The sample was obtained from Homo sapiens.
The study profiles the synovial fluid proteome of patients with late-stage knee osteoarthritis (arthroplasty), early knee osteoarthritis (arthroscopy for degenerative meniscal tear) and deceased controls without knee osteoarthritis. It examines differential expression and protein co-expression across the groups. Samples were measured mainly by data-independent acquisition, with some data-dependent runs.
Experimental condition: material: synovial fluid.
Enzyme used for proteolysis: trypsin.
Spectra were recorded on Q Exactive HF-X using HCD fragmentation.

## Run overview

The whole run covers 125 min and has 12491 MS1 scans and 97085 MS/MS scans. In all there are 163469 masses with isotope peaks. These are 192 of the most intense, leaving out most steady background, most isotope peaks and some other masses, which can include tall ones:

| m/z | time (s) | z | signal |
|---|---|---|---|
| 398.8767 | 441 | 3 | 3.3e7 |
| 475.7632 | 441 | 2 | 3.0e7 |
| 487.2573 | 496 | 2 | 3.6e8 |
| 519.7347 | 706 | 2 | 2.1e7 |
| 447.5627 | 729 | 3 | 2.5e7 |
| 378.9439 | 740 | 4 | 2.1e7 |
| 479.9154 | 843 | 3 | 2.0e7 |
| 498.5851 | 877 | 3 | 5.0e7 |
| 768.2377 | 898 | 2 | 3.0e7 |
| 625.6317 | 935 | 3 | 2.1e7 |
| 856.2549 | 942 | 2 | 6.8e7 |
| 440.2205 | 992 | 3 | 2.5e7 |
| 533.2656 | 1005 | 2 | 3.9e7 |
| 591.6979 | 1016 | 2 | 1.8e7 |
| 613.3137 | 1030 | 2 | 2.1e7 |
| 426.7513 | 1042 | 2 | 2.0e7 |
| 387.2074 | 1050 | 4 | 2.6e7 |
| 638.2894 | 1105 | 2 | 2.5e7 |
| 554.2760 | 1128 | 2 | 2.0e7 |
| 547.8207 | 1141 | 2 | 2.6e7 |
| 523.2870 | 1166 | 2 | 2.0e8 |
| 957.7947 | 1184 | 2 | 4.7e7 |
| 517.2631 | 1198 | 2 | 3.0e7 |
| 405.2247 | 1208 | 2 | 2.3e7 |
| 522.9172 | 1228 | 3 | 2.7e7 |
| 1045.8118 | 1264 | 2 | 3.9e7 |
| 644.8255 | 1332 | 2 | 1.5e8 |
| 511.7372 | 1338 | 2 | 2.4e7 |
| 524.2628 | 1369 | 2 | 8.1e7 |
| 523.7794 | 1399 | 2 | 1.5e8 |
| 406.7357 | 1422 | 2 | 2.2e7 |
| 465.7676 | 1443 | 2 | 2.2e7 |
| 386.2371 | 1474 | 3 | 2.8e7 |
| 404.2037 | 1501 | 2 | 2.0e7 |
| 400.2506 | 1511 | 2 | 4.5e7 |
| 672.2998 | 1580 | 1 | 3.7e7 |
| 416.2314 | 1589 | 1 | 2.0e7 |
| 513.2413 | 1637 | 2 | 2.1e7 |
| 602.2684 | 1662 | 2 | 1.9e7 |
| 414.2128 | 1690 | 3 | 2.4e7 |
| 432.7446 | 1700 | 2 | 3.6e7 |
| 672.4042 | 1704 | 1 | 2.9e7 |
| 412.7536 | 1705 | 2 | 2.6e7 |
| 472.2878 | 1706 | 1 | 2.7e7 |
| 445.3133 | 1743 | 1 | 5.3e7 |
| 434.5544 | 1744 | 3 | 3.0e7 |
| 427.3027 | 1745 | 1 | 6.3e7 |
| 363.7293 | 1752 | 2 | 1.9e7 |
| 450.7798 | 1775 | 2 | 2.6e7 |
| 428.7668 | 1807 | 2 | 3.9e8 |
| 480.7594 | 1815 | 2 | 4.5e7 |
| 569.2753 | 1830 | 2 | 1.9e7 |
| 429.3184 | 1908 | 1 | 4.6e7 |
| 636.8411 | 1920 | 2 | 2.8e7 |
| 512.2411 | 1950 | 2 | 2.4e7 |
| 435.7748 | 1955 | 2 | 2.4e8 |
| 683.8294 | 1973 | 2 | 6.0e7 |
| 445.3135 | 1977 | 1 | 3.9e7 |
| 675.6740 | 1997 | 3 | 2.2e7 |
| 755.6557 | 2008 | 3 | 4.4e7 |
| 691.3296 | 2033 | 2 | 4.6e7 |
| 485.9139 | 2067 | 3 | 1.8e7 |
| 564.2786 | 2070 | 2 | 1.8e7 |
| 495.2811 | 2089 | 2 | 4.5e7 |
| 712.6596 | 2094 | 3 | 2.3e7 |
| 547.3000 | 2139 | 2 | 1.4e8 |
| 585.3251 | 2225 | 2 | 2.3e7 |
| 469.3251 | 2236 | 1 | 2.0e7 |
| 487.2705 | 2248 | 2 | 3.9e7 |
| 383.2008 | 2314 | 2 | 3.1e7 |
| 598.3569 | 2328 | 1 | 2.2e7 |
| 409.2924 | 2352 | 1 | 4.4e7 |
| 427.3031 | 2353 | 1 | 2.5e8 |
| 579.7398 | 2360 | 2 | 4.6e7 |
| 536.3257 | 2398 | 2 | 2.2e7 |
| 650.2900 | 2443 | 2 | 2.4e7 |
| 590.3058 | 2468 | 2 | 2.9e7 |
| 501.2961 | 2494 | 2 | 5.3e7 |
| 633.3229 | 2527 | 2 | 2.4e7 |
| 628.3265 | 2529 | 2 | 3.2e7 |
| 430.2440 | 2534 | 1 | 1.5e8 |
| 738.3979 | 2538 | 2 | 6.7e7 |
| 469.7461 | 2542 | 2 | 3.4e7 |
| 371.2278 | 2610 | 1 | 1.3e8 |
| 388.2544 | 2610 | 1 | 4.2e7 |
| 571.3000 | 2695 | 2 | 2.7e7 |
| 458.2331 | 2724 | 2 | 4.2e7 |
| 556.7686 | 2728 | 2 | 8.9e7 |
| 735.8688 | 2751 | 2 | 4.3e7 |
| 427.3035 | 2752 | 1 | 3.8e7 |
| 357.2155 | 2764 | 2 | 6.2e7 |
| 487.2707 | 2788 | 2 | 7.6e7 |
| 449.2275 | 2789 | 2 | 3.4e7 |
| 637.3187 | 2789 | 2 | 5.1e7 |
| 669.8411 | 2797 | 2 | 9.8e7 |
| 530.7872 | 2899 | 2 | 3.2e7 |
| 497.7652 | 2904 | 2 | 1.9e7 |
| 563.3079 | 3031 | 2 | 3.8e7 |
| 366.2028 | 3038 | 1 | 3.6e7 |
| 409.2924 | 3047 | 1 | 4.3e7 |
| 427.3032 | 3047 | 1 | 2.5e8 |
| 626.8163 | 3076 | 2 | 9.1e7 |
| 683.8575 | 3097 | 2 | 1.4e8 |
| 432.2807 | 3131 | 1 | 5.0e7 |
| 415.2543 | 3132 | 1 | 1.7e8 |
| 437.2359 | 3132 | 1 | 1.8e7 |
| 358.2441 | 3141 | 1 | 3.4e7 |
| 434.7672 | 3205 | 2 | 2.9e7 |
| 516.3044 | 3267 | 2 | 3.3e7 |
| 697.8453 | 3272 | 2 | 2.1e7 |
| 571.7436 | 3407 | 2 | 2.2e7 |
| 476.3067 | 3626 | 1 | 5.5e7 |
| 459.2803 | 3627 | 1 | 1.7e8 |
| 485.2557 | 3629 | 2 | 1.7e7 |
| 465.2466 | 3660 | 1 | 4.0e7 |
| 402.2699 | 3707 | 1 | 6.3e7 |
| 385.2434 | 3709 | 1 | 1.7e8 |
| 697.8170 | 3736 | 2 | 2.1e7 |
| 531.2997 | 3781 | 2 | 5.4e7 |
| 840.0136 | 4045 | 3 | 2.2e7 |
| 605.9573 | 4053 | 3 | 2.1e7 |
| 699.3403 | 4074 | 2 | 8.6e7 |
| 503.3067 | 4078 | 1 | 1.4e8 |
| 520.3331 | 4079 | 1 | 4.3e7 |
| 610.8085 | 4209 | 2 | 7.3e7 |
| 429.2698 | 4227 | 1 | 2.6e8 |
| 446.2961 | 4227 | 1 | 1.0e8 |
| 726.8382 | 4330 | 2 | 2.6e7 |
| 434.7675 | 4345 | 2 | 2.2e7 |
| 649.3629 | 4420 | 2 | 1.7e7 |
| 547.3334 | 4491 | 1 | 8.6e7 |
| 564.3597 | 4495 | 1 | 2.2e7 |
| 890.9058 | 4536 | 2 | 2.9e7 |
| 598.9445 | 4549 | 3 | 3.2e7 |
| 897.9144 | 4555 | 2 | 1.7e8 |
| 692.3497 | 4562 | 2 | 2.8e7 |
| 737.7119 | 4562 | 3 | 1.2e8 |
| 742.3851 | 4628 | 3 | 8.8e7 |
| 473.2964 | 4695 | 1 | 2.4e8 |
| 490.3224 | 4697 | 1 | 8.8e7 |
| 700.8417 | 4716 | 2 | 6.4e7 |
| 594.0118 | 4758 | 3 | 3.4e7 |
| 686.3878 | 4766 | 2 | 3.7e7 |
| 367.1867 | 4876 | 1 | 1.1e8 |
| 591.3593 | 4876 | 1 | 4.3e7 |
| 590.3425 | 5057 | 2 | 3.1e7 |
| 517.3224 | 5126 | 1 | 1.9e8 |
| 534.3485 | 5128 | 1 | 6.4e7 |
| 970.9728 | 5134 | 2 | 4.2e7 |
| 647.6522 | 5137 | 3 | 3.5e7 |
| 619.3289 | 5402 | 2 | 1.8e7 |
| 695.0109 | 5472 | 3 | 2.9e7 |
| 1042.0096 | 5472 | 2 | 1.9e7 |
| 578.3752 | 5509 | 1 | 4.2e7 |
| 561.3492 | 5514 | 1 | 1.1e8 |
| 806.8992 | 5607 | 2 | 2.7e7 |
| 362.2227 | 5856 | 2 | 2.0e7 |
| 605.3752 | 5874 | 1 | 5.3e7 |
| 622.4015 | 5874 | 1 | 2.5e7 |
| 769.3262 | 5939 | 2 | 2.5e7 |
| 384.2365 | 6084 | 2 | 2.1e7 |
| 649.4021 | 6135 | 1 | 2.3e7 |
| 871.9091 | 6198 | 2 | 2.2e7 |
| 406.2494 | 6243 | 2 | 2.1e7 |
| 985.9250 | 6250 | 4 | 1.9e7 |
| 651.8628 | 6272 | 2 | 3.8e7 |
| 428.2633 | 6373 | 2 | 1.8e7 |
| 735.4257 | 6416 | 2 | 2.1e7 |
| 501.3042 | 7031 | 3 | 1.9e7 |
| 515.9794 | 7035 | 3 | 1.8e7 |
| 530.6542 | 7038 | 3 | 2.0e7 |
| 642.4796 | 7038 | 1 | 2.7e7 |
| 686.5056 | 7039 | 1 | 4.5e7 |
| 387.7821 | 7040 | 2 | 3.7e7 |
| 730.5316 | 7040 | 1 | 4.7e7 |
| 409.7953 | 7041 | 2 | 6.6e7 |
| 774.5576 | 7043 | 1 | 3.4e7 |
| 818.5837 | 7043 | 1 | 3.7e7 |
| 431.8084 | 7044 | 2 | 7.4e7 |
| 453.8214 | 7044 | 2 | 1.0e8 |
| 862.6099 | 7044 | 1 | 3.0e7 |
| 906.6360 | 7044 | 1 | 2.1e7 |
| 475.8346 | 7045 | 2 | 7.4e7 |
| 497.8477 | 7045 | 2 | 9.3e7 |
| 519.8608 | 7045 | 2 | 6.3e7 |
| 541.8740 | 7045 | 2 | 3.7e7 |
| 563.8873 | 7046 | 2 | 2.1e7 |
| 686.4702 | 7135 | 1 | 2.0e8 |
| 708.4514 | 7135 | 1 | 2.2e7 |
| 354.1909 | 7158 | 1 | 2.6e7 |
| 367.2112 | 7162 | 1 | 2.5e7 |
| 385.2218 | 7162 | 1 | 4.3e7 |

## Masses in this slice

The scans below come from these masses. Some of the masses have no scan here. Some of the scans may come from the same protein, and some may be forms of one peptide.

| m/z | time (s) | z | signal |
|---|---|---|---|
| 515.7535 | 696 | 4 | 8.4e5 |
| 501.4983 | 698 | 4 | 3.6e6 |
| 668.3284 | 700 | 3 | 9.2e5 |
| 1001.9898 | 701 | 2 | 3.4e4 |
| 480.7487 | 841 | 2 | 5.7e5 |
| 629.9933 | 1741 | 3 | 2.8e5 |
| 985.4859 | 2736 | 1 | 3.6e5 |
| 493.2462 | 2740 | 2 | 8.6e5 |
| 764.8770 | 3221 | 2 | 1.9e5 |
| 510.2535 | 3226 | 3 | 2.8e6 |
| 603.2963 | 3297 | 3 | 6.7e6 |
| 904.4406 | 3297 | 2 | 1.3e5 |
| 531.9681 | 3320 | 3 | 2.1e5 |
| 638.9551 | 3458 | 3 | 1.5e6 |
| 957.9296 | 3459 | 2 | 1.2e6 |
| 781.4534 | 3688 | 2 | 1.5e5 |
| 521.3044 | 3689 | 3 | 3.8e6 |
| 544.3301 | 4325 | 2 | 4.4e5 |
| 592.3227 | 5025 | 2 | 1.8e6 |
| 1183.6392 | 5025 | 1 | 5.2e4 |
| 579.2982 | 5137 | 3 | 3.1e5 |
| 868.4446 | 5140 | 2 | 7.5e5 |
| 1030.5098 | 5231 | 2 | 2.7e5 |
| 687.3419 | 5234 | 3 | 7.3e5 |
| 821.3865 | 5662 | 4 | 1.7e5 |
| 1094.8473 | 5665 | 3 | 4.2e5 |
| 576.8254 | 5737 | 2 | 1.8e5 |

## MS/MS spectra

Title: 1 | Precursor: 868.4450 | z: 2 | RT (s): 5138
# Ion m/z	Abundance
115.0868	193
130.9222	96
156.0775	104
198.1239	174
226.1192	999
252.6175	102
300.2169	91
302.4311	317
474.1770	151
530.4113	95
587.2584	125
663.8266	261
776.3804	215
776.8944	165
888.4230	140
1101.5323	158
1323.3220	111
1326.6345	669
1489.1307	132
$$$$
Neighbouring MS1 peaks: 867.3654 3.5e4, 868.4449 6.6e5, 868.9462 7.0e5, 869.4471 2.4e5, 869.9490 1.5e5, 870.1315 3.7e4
Assigned peaks: y1 +H = 156.08 | y4 +GC[+57.0215]T = 474.18 | y5 +L = 587.26 | y8 +TSL = 888.42 | y10 +NV = 1101.53 | y12 +PQ = 1326.63 | y12++ = 663.83 | y14++ +PQ = 776.38 | internal-PQ-CO = 198.12 | internal-PQ = 226.12
Interpretation: ALPQPQNVTSLLGC[+57.0215]TH 90%

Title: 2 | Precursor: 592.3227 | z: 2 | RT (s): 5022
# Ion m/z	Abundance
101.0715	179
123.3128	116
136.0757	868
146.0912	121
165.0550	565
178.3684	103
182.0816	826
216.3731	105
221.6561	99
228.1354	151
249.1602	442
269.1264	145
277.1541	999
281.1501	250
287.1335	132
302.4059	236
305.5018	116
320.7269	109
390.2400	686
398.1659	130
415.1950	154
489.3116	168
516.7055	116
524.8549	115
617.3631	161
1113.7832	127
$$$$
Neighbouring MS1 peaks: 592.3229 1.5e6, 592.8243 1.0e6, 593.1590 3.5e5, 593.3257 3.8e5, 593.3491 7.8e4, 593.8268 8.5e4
Assigned peaks: y1 +Y = 182.08 | y2 +V = 281.15 | b2 +LY = 277.15 | b3 +L = 390.24 | b4 +V = 489.31 | b5 +Q = 617.36 | a2 = 249.16 | internal-VQ = 228.14 | internal-QGT-H2O = 269.13 | internal-QGT = 287.13 | internal-QGTQ = 415.20 | immonium Q = 101.07 | immonium Y = 136.08
Interpretation: LYLVQGTQVY 99%

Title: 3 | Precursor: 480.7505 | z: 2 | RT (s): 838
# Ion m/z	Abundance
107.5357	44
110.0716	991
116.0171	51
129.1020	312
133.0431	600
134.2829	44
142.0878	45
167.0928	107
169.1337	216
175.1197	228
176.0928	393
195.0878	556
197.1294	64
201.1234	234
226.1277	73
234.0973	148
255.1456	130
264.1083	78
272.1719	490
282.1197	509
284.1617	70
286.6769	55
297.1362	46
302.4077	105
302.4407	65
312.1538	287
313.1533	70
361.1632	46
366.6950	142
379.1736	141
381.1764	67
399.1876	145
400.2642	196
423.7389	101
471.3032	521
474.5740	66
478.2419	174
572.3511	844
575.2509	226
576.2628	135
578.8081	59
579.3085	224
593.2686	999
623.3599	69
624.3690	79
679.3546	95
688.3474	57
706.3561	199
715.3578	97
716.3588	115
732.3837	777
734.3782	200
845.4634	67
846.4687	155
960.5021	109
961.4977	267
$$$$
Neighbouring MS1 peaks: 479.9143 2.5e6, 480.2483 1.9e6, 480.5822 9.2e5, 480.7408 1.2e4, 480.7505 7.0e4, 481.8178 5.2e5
Assigned peaks: y1 +R = 175.12 | y2 +P = 272.17 | y3 +K = 400.26 | y4 +A = 471.30 | y5 +T = 572.35 | y5++ = 286.68 | y6 +C[+57.0215] = 732.38 | y6++ = 366.70 | y7 +I = 845.46 | y2-NH3 = 255.15 | y6-NH3 = 715.36 | a2 = 201.12 | immonium C(cam) = 133.04
Interpretation: DIC[+57.0215]TAKPR 99%

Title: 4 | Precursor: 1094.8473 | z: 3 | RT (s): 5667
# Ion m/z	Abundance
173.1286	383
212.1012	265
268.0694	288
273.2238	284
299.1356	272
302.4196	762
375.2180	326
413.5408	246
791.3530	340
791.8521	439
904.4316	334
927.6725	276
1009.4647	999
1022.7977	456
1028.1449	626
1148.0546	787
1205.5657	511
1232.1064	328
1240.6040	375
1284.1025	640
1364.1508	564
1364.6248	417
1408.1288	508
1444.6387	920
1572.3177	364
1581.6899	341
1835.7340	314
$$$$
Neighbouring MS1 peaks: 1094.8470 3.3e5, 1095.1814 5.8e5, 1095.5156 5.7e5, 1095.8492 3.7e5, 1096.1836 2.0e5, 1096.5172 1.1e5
Assigned peaks: y3 +VEK = 375.22 | y12 = 1444.64 | y13 +H = 1581.69 | y13++ = 791.35 | y15++ +LI = 904.43 | y20++ = 1148.05 | y22++ +AN = 1240.60 | y23++ +S = 1284.10 | y24++ +C[+57.0215] = 1364.15 | a2 = 173.13 | internal-PN = 212.10 | internal-PNS = 299.14 | y13++ isotope = 791.85
Interpretation: SLGPNSC[+57.0215]SANGPGLYLIHGPNLYC[+57.0215]YSDVEK 90%

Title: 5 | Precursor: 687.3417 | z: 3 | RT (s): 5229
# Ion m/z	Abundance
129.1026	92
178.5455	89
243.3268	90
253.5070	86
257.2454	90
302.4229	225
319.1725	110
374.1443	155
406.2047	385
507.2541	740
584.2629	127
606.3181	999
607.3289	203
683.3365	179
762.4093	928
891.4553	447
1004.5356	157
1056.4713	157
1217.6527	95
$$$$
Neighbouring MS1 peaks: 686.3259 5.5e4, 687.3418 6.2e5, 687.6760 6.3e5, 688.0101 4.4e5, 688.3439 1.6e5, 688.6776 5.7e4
Assigned peaks: y3 +GSR = 319.17 | y4 +S = 406.20 | y5 +T = 507.25 | y6 +V = 606.32 | y8 +GV = 762.41 | y9 +E = 891.46 | y10 +L = 1004.54 | y13 +GGV = 1217.65 | b7 = 584.26 | b8 +V = 683.34 | b12 = 1056.47
Interpretation: GDSGGPLVC[+57.0215]GGVLEGVVTSGSR 90%

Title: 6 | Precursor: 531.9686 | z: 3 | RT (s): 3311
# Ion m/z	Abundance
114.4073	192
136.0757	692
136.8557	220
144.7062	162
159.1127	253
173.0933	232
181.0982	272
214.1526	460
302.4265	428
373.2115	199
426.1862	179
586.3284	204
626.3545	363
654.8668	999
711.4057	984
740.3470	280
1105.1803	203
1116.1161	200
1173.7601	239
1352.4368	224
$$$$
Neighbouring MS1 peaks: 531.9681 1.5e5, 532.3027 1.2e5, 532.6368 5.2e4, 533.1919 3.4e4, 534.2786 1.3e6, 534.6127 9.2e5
Assigned peaks: y10++ = 626.35 | y11++ +G = 654.87 | y12++ +L = 711.41 | b2 +AT = 173.09
Interpretation: ATLGPAVRPLPW[+31.9898]QR 35%

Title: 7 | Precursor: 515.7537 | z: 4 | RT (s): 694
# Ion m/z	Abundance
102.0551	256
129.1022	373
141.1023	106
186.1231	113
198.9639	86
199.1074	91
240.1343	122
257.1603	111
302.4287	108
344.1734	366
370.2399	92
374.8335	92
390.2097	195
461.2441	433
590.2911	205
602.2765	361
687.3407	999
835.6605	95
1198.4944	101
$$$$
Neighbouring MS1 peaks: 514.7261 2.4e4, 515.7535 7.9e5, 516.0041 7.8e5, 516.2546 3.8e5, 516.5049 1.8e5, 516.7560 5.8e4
Assigned peaks: y3 +TNR = 390.21 | y4 +A = 461.24 | y5 +E = 590.29 | y6 +P = 687.34 | y6++ = 344.17 | b2 +K[+57.0215]A = 257.16 | b5 +TED = 602.28 | b2-NH3 = 240.13 | immonium E = 102.06
Interpretation: K[+57.0215]ATEDEGSEQKIPEATNR 25%; else [+57.0215]-KATEDEGSEQKIPEATNR 10%
Same sequence; the site is what is uncertain.

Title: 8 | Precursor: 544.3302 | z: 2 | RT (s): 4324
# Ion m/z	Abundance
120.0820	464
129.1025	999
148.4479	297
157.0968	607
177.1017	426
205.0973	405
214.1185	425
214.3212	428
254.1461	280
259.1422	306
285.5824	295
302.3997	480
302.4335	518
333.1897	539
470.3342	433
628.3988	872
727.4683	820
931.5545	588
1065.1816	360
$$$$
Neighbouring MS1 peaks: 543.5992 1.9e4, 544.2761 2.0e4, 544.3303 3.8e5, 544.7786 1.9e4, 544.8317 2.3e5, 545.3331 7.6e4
Assigned peaks: y4 = 470.33 | y6 +AS = 628.40 | y7 +V = 727.47 | y9 +GF = 931.55 | b2 +GV = 157.10 | b3 +G = 214.12 | a2 = 129.10 | internal-GF-CO = 177.10 | internal-GF = 205.10 | immonium F = 120.08
Interpretation: GVGFVASPLLK 99%

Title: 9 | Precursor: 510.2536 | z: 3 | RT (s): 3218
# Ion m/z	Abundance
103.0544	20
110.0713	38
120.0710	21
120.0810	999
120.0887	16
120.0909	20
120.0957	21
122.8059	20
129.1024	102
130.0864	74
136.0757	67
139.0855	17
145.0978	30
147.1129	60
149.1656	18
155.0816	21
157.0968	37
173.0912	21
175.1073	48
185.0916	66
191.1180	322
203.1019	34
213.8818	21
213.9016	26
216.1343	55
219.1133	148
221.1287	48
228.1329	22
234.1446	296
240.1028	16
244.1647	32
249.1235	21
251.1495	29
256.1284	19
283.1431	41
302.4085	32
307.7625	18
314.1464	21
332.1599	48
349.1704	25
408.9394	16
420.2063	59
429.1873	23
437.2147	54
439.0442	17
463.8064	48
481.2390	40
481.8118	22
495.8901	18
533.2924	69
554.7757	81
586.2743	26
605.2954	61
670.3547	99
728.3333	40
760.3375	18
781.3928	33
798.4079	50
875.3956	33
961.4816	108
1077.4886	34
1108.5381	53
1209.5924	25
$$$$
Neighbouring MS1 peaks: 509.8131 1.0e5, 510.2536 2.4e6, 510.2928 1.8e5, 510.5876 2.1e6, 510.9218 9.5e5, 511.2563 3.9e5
Assigned peaks: y1 +K = 147.11 | y2 +S = 234.14 | y3 +D = 349.17 | y4 +A = 420.21 | y5 +L = 533.29 | y6 +H = 670.35 | y7 +Q = 798.41 | y8 +Y = 961.48 | y8++ = 481.24 | y9 +F = 1108.54 | y9++ = 554.78 | y10 +T = 1209.59 | y10++ = 605.30 | b2 +FA = 219.11 | y1-H2O = 129.10 | y1-NH3 = 130.09 | y2-H2O = 216.13 | y7-NH3 = 781.39 | a2 = 191.12 | internal-AT-CO = 145.10 | internal-AT-H2O = 155.08 | internal-AT = 173.09 | internal-TT-CO = 175.11 | internal-TT-H2O = 185.09 | internal-TT = 203.10 | internal-TF-CO = 221.13 | internal-TF = 249.12 | internal-HL = 251.15 | internal-YQH = 429.19 | internal-HLAD = 437.21 | immonium H = 110.07 | immonium F = 120.08 | immonium Y = 136.08
Interpretation: FATTFYQHLADSK 99%

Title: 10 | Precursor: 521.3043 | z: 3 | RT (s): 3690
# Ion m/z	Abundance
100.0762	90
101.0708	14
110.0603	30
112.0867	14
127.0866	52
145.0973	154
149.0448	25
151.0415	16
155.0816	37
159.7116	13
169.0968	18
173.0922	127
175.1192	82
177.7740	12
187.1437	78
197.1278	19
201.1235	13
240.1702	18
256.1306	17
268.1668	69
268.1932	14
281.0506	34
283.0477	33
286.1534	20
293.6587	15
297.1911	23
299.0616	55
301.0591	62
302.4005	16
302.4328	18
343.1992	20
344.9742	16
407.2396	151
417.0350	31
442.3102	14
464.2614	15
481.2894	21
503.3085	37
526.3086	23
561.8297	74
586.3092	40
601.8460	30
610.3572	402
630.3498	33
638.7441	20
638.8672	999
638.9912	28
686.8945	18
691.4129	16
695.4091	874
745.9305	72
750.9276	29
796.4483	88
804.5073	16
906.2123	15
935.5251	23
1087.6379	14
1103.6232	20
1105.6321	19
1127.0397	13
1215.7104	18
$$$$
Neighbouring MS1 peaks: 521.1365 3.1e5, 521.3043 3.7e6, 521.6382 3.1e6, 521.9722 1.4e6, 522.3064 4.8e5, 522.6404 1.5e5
Assigned peaks: y1 +R = 175.12 | y4 +PWQ = 586.31 | y4++ = 293.66 | y6 +PL = 796.45 | y8++ +VR = 526.31 | y9++ +A = 561.83 | y11++ +GP = 638.87 | y12++ +L = 695.41 | y13++ +T = 745.93 | b2 +AT = 173.09 | b4 +LG = 343.20 | b7 +PAV = 610.36 | y2-NH3 = 286.15 | y7-NH3 = 935.53 | y9-NH3 = 1105.63 | y10-NH3++ = 601.85 | y11-NH3++ = 630.35 | y12-NH3++ = 686.89 | b2-H2O = 155.08 | b3-H2O = 268.17 | a2 = 145.10 | internal-PA = 169.10 | immonium Q = 101.07 | immonium R-NH3 = 112.09
Interpretation: ATLGPAVRPLPWQR 99%

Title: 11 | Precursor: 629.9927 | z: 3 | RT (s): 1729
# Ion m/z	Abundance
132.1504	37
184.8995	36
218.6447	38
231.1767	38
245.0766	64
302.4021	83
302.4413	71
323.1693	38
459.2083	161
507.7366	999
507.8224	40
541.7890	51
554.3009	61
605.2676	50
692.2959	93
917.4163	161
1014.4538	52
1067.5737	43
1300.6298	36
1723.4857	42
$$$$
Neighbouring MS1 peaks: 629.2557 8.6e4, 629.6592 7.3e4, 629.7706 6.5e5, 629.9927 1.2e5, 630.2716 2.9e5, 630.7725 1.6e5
Assigned peaks: no assignments
Interpretation: no confident match

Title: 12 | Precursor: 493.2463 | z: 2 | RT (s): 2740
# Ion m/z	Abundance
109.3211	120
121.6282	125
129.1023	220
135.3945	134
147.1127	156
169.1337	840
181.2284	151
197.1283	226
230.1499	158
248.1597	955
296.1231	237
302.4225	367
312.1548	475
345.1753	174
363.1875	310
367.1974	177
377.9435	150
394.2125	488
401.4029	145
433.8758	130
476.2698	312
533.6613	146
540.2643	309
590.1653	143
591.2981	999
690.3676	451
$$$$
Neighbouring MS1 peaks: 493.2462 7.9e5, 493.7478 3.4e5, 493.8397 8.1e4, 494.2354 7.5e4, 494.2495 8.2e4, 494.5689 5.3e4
Assigned peaks: y1 +K = 147.11 | y2 +T = 248.16 | y3 +D = 363.19 | y4 +I = 476.27 | y5 +D = 591.30 | y6 +V = 690.37 | y7++ +P = 394.21 | b3 +[-17.0265]-QSP = 296.12 | y1-H2O = 129.10 | y2-H2O = 230.15 | y3-H2O = 345.18 | internal-PV-CO = 169.13 | internal-PV = 197.13 | internal-PVD = 312.15 | internal-PVDID = 540.26
Interpretation: [-17.0265]-QSPVDIDTK 99%

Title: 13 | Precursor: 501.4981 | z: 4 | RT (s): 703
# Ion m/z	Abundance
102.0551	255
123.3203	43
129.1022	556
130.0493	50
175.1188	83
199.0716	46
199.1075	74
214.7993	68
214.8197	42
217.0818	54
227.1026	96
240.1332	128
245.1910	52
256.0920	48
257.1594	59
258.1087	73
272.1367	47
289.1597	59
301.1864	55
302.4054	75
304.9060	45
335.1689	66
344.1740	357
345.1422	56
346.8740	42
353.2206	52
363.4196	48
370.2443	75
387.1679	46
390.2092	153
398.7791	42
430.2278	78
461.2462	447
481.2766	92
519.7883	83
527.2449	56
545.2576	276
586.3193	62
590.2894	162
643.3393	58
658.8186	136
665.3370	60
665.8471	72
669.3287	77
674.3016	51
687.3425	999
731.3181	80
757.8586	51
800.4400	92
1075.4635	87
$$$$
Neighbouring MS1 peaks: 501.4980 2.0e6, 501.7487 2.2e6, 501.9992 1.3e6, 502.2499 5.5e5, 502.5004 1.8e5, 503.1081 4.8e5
Assigned peaks: y1 +R = 175.12 | y2 +N = 289.16 | y3 +T = 390.21 | y4 +A = 461.25 | y5 +E = 590.29 | y6 +P = 687.34 | y6++ = 344.17 | y12++ = 665.34 | b3 +KAT = 301.19 | b4 +E = 430.23 | b5 +D = 545.26 | b6 +E = 674.30 | b7 +G = 731.32 | b10 +SEQ = 1075.46 | b12++ +KI = 658.82 | y2-NH3 = 272.14 | y6-H2O = 669.33 | y6-H2O++ = 335.17 | y9-H2O++ = 519.79 | b5-H2O = 527.24 | internal-SE-H2O = 199.07 | internal-PE-CO = 199.11 | internal-SE = 217.08 | internal-PE = 227.10 | internal-QK = 257.16 | internal-EQ = 258.11 | internal-SEQ = 345.14 | internal-QKI = 370.24 | immonium E = 102.06
Interpretation: KATEDEGSEQKIPEATNR 99%

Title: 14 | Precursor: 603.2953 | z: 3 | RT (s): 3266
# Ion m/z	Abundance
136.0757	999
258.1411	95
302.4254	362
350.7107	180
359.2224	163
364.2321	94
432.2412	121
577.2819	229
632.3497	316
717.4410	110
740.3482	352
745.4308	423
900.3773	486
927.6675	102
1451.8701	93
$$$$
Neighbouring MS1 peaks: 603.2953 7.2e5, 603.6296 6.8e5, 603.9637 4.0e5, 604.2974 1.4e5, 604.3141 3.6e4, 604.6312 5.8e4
Assigned peaks: y5 = 577.28 | y6 +Y = 740.35 | y7 +C[+57.0215] = 900.38 | b3 +LIH = 364.23 | b6 +GPN = 632.35 | b7 +L = 745.43 | y2-H2O = 258.14 | a7 = 717.44 | immonium Y = 136.08
Interpretation: LIHGPNLYC[+57.0215]YSDVEK 90%

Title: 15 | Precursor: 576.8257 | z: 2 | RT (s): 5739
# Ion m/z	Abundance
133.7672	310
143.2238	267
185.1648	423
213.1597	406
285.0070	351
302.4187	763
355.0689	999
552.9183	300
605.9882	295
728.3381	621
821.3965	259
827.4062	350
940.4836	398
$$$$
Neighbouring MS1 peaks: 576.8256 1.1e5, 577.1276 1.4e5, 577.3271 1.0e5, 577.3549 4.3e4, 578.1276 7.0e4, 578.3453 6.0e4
Assigned peaks: y6 = 728.34 | y7 +V = 827.41 | y8 +L = 940.48 | b2 +VL = 213.16 | a2 = 185.16
Interpretation: VLLVSFDGFR 90%

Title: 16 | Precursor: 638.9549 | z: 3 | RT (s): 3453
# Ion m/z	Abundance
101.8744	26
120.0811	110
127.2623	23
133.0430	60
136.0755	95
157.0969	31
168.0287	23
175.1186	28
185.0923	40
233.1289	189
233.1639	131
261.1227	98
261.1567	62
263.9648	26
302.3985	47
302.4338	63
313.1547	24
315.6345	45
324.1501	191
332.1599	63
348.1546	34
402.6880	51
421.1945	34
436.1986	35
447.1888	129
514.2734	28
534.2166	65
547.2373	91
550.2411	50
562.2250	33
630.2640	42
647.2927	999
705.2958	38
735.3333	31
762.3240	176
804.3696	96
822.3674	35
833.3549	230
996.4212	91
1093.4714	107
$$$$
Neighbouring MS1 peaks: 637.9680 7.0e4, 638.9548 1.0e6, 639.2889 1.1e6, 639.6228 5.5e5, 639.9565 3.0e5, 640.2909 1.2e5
Assigned peaks: y1 +R = 175.12 | y3 +TC[+57.0215] = 436.20 | y4 +N = 550.24 | y5 +P = 647.29 | y5++ = 324.15 | y6 +D = 762.32 | y7 +A = 833.35 | y8 +Y = 996.42 | y9 +P = 1093.47 | y9++ = 547.24 | b2 +FL = 261.16 | b3 +C[+57.0215] = 421.19 | y5-NH3 = 630.26 | y5-NH3++ = 315.63 | b8-H2O = 804.37 | a2 = 233.16 | internal-GV = 157.10 | internal-SP = 185.09 | internal-PY-CO = 233.13 | internal-PY = 261.12 | internal-PYA = 332.16 | internal-SPY = 348.15 | internal-PYAD = 447.19 | immonium F = 120.08 | immonium C(cam) = 133.04 | immonium Y = 136.08
Interpretation: FLC[+57.0215]TGGVSPYADPNTC[+57.0215]R 99%

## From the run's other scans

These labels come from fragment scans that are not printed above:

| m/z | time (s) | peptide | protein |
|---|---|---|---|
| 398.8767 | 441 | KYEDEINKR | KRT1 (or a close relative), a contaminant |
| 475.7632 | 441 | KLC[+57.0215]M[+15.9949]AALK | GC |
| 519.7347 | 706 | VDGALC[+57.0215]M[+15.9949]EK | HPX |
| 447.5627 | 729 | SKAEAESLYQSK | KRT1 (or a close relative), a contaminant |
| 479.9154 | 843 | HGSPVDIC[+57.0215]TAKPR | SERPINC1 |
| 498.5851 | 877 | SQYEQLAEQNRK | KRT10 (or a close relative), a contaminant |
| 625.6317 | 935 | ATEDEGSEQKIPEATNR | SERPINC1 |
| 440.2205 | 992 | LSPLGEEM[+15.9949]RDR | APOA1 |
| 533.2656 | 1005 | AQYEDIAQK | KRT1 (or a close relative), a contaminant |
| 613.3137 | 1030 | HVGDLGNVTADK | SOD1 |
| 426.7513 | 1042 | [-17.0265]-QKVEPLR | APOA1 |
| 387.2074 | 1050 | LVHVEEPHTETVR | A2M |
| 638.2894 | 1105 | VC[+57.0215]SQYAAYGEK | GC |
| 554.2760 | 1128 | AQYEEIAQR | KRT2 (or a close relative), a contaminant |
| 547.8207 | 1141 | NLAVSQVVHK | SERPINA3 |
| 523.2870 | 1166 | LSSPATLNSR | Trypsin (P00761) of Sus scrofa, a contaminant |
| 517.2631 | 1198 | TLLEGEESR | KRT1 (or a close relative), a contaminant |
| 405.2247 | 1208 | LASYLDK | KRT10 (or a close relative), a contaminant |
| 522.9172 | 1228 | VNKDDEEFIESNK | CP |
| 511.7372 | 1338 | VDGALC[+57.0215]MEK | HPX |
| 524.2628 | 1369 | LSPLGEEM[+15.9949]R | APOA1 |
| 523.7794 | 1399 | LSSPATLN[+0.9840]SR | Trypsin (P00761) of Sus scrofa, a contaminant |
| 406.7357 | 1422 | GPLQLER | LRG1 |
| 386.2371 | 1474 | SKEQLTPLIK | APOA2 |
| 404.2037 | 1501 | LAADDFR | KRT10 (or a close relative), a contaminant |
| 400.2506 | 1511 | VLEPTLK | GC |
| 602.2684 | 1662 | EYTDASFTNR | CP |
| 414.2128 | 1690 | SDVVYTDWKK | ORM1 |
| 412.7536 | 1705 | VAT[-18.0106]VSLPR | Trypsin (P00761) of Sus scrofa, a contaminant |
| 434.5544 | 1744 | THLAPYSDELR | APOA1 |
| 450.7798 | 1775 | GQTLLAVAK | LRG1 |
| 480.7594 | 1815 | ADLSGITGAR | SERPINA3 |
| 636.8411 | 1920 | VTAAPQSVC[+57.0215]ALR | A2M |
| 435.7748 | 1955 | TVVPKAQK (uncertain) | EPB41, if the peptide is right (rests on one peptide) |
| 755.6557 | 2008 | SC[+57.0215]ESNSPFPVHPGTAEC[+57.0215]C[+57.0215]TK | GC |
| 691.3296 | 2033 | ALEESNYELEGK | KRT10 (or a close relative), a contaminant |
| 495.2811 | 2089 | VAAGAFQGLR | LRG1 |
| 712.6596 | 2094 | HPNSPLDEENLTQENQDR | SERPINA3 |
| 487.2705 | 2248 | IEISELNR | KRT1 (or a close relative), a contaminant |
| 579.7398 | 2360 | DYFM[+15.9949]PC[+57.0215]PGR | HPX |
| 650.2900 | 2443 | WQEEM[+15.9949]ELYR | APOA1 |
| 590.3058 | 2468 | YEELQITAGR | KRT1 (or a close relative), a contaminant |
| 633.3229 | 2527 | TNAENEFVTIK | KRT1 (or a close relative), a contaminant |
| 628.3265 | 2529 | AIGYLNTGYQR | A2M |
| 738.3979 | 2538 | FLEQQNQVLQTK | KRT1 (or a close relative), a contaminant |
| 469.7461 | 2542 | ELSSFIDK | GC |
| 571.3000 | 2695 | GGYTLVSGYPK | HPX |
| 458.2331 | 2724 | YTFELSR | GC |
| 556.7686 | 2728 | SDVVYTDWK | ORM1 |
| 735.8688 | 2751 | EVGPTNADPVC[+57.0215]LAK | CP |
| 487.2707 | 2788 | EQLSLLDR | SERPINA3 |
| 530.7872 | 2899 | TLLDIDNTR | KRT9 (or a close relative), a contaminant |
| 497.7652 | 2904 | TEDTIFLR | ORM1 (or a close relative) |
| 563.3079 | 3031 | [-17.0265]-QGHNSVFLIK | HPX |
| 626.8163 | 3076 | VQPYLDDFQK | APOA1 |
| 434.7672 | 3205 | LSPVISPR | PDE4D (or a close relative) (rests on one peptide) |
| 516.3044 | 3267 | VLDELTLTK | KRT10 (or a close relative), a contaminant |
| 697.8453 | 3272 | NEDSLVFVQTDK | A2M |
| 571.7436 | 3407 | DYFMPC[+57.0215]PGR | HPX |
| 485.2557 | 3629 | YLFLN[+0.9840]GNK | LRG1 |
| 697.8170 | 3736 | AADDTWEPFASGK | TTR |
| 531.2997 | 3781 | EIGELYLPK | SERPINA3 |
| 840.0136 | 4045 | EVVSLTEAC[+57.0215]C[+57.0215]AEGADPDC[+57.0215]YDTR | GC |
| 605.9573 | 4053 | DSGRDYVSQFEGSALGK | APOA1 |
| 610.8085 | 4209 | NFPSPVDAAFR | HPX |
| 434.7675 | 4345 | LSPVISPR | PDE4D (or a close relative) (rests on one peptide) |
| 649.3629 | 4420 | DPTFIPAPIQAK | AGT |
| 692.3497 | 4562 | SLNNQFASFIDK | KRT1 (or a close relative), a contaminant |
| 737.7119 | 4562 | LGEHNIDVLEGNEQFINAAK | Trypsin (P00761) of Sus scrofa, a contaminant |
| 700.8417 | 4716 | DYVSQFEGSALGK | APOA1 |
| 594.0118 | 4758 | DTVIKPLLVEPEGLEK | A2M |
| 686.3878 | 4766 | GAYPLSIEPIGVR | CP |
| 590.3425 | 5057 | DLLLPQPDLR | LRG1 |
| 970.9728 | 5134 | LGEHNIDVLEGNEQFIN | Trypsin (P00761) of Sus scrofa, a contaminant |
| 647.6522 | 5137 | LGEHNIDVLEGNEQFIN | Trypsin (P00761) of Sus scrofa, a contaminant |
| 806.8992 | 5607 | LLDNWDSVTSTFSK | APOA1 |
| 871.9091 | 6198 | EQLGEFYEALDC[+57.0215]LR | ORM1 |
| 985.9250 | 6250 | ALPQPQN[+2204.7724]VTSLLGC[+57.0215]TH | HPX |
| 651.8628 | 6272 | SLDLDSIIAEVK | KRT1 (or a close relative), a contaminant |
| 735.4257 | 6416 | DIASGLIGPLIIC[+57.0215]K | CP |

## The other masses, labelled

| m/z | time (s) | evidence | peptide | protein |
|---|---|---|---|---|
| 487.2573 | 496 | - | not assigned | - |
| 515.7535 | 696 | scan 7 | K[+57.0215]ATEDEGSEQKIPEATNR (only a guess) | SERPINC1, if the peptide is right |
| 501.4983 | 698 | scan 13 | KATEDEGSEQKIPEATNR | SERPINC1 |
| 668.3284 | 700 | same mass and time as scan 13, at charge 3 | KATEDEGSEQKIPEATNR | SERPINC1 |
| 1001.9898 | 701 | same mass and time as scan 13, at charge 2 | KATEDEGSEQKIPEATNR | SERPINC1 |
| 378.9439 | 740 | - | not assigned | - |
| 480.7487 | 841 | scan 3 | DIC[+57.0215]TAKPR | SERPINC1 |
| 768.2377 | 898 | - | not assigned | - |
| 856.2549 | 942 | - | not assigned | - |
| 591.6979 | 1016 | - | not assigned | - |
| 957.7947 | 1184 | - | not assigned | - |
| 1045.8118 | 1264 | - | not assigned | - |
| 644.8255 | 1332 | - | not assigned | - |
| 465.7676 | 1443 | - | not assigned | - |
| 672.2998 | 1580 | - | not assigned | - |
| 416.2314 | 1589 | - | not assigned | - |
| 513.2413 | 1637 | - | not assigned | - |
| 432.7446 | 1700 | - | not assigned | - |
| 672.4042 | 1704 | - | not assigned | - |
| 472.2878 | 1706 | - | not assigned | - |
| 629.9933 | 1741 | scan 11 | not assigned | - |
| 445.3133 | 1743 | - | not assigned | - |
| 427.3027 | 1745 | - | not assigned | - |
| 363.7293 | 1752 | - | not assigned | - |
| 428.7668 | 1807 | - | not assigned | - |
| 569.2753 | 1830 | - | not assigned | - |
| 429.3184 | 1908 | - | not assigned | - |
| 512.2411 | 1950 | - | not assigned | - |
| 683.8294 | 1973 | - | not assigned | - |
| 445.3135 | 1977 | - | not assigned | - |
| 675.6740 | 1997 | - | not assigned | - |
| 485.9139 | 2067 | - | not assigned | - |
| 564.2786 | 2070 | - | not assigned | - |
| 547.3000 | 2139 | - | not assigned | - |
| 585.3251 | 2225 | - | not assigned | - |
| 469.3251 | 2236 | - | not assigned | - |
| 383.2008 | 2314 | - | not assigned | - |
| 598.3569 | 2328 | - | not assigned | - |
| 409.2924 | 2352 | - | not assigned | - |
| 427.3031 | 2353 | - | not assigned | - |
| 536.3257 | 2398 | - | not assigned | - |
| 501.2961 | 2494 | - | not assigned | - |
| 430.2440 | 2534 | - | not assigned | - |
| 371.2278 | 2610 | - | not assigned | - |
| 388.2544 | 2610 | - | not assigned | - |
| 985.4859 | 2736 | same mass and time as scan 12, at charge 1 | [-17.0265]-QSPVDIDTK | CA2 of Bos taurus, a contaminant |
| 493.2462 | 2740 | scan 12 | [-17.0265]-QSPVDIDTK | CA2 of Bos taurus, a contaminant |
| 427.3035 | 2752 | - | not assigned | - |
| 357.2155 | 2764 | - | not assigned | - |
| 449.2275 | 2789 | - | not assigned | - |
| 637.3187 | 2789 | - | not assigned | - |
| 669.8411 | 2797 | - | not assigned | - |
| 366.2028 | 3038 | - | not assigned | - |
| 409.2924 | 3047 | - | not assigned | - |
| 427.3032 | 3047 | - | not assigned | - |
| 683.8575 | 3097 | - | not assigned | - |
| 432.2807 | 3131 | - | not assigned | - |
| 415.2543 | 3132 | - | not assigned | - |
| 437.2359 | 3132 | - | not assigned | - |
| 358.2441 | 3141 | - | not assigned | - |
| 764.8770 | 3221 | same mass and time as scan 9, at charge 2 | FATTFYQHLADSK | SERPINC1 |
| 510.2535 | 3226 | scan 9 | FATTFYQHLADSK | SERPINC1 |
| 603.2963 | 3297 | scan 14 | LIHGPNLYC[+57.0215]YSDVEK | HPX |
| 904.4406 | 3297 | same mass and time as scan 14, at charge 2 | LIHGPNLYC[+57.0215]YSDVEK | HPX |
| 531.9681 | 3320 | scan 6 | ATLGPAVRPLPW[+31.9898]QR (only a guess) | CFD, if the peptide is right |
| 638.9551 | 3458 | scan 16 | FLC[+57.0215]TGGVSPYADPNTC[+57.0215]R | CFB |
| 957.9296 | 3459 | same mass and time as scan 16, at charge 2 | FLC[+57.0215]TGGVSPYADPNTC[+57.0215]R | CFB |
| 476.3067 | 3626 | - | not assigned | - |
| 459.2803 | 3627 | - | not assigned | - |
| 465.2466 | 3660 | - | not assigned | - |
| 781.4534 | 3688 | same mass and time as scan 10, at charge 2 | ATLGPAVRPLPWQR | CFD |
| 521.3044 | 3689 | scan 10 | ATLGPAVRPLPWQR | CFD |
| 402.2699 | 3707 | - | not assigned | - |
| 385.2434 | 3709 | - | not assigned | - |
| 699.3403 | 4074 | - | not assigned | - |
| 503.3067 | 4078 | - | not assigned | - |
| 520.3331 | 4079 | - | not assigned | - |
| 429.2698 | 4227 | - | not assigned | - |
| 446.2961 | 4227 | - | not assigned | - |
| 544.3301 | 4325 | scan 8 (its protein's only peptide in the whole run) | GVGFVASPLLK | ARSB (rests on one peptide) |
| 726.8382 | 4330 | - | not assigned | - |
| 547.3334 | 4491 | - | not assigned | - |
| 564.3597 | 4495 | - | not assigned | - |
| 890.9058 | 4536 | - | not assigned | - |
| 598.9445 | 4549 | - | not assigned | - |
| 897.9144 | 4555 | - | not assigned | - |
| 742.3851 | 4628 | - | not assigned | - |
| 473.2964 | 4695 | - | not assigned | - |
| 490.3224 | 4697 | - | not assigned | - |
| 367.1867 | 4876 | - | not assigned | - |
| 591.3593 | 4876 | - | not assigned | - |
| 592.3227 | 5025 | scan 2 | LYLVQGTQVY | HPX |
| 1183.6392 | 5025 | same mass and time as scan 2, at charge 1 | LYLVQGTQVY | HPX |
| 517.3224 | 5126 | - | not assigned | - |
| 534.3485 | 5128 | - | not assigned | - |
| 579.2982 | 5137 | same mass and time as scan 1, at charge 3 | ALPQPQNVTSLLGC[+57.0215]TH | HPX |
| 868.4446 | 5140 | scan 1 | ALPQPQNVTSLLGC[+57.0215]TH | HPX |
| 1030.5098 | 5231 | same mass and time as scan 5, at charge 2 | GDSGGPLVC[+57.0215]GGVLEGVVTSGSR | CFD |
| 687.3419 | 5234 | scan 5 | GDSGGPLVC[+57.0215]GGVLEGVVTSGSR | CFD |
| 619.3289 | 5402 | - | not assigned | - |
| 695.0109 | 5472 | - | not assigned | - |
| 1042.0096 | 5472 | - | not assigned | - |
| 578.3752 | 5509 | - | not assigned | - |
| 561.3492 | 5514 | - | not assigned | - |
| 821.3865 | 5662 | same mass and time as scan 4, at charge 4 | SLGPNSC[+57.0215]SANGPGLYLIHGPNLYC[+57.0215]YSDVEK | HPX |
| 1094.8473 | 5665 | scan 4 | SLGPNSC[+57.0215]SANGPGLYLIHGPNLYC[+57.0215]YSDVEK | HPX |
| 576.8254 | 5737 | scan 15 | VLLVSFDGFR | ENPP5 |
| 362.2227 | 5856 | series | likely an ethoxylated polymer, in a series 44.026 Da apart in neutral mass | - |
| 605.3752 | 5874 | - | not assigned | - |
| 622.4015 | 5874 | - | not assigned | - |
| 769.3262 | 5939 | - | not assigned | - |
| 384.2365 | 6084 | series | likely an ethoxylated polymer, in a series 44.026 Da apart in neutral mass | - |
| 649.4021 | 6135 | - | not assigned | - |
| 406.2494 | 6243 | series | likely an ethoxylated polymer, in a series 44.026 Da apart in neutral mass | - |
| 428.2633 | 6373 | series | likely an ethoxylated polymer, in a series 44.026 Da apart in neutral mass | - |
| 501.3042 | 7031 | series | likely an ethoxylated polymer, in a series 44.026 Da apart in neutral mass | - |
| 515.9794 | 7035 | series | likely an ethoxylated polymer, in a series 44.026 Da apart in neutral mass | - |
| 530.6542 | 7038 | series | likely an ethoxylated polymer, in a series 44.026 Da apart in neutral mass | - |
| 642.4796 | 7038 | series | likely an ethoxylated polymer, in a series 44.026 Da apart in neutral mass | - |
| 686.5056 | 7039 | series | likely an ethoxylated polymer, in a series 44.026 Da apart in neutral mass | - |
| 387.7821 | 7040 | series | likely an ethoxylated polymer, in a series 44.026 Da apart in neutral mass | - |
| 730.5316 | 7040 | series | likely an ethoxylated polymer, in a series 44.026 Da apart in neutral mass | - |
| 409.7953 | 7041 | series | likely an ethoxylated polymer, in a series 44.026 Da apart in neutral mass | - |
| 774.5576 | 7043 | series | likely an ethoxylated polymer, in a series 44.026 Da apart in neutral mass | - |
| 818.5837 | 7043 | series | likely an ethoxylated polymer, in a series 44.026 Da apart in neutral mass | - |
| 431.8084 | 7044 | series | likely an ethoxylated polymer, in a series 44.026 Da apart in neutral mass | - |
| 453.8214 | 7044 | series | likely an ethoxylated polymer, in a series 44.026 Da apart in neutral mass | - |
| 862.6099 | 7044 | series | likely an ethoxylated polymer, in a series 44.026 Da apart in neutral mass | - |
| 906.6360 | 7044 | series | likely an ethoxylated polymer, in a series 44.026 Da apart in neutral mass | - |
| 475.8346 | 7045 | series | likely an ethoxylated polymer, in a series 44.026 Da apart in neutral mass | - |
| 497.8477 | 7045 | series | likely an ethoxylated polymer, in a series 44.026 Da apart in neutral mass | - |
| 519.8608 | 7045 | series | likely an ethoxylated polymer, in a series 44.026 Da apart in neutral mass | - |
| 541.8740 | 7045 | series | likely an ethoxylated polymer, in a series 44.026 Da apart in neutral mass | - |
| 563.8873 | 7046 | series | likely an ethoxylated polymer, in a series 44.026 Da apart in neutral mass | - |
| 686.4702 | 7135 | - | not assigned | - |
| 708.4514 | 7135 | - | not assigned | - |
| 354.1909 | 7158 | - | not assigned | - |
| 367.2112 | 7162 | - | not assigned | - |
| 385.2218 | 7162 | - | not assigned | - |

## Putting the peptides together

- Scans 1, 2, 4 and 14: 4 peptides of Hemopexin (HPX, P02790). These scans cover residues 318-327, 412-441 and 447-462 of its 462 residues.
- Scans 3, 9 and 13: 3 peptides of Antithrombin-III (SERPINC1, P01008). These scans cover residues 38-45, 61-78 and 90-102 of its 464 residues. Scan 7 may belong here too.
- Scans 5 and 10: 2 peptides of Complement factor D (CFD, P00746). These scans cover residues 124-137 and 206-227 of its 253 residues. Scan 6 may belong here too.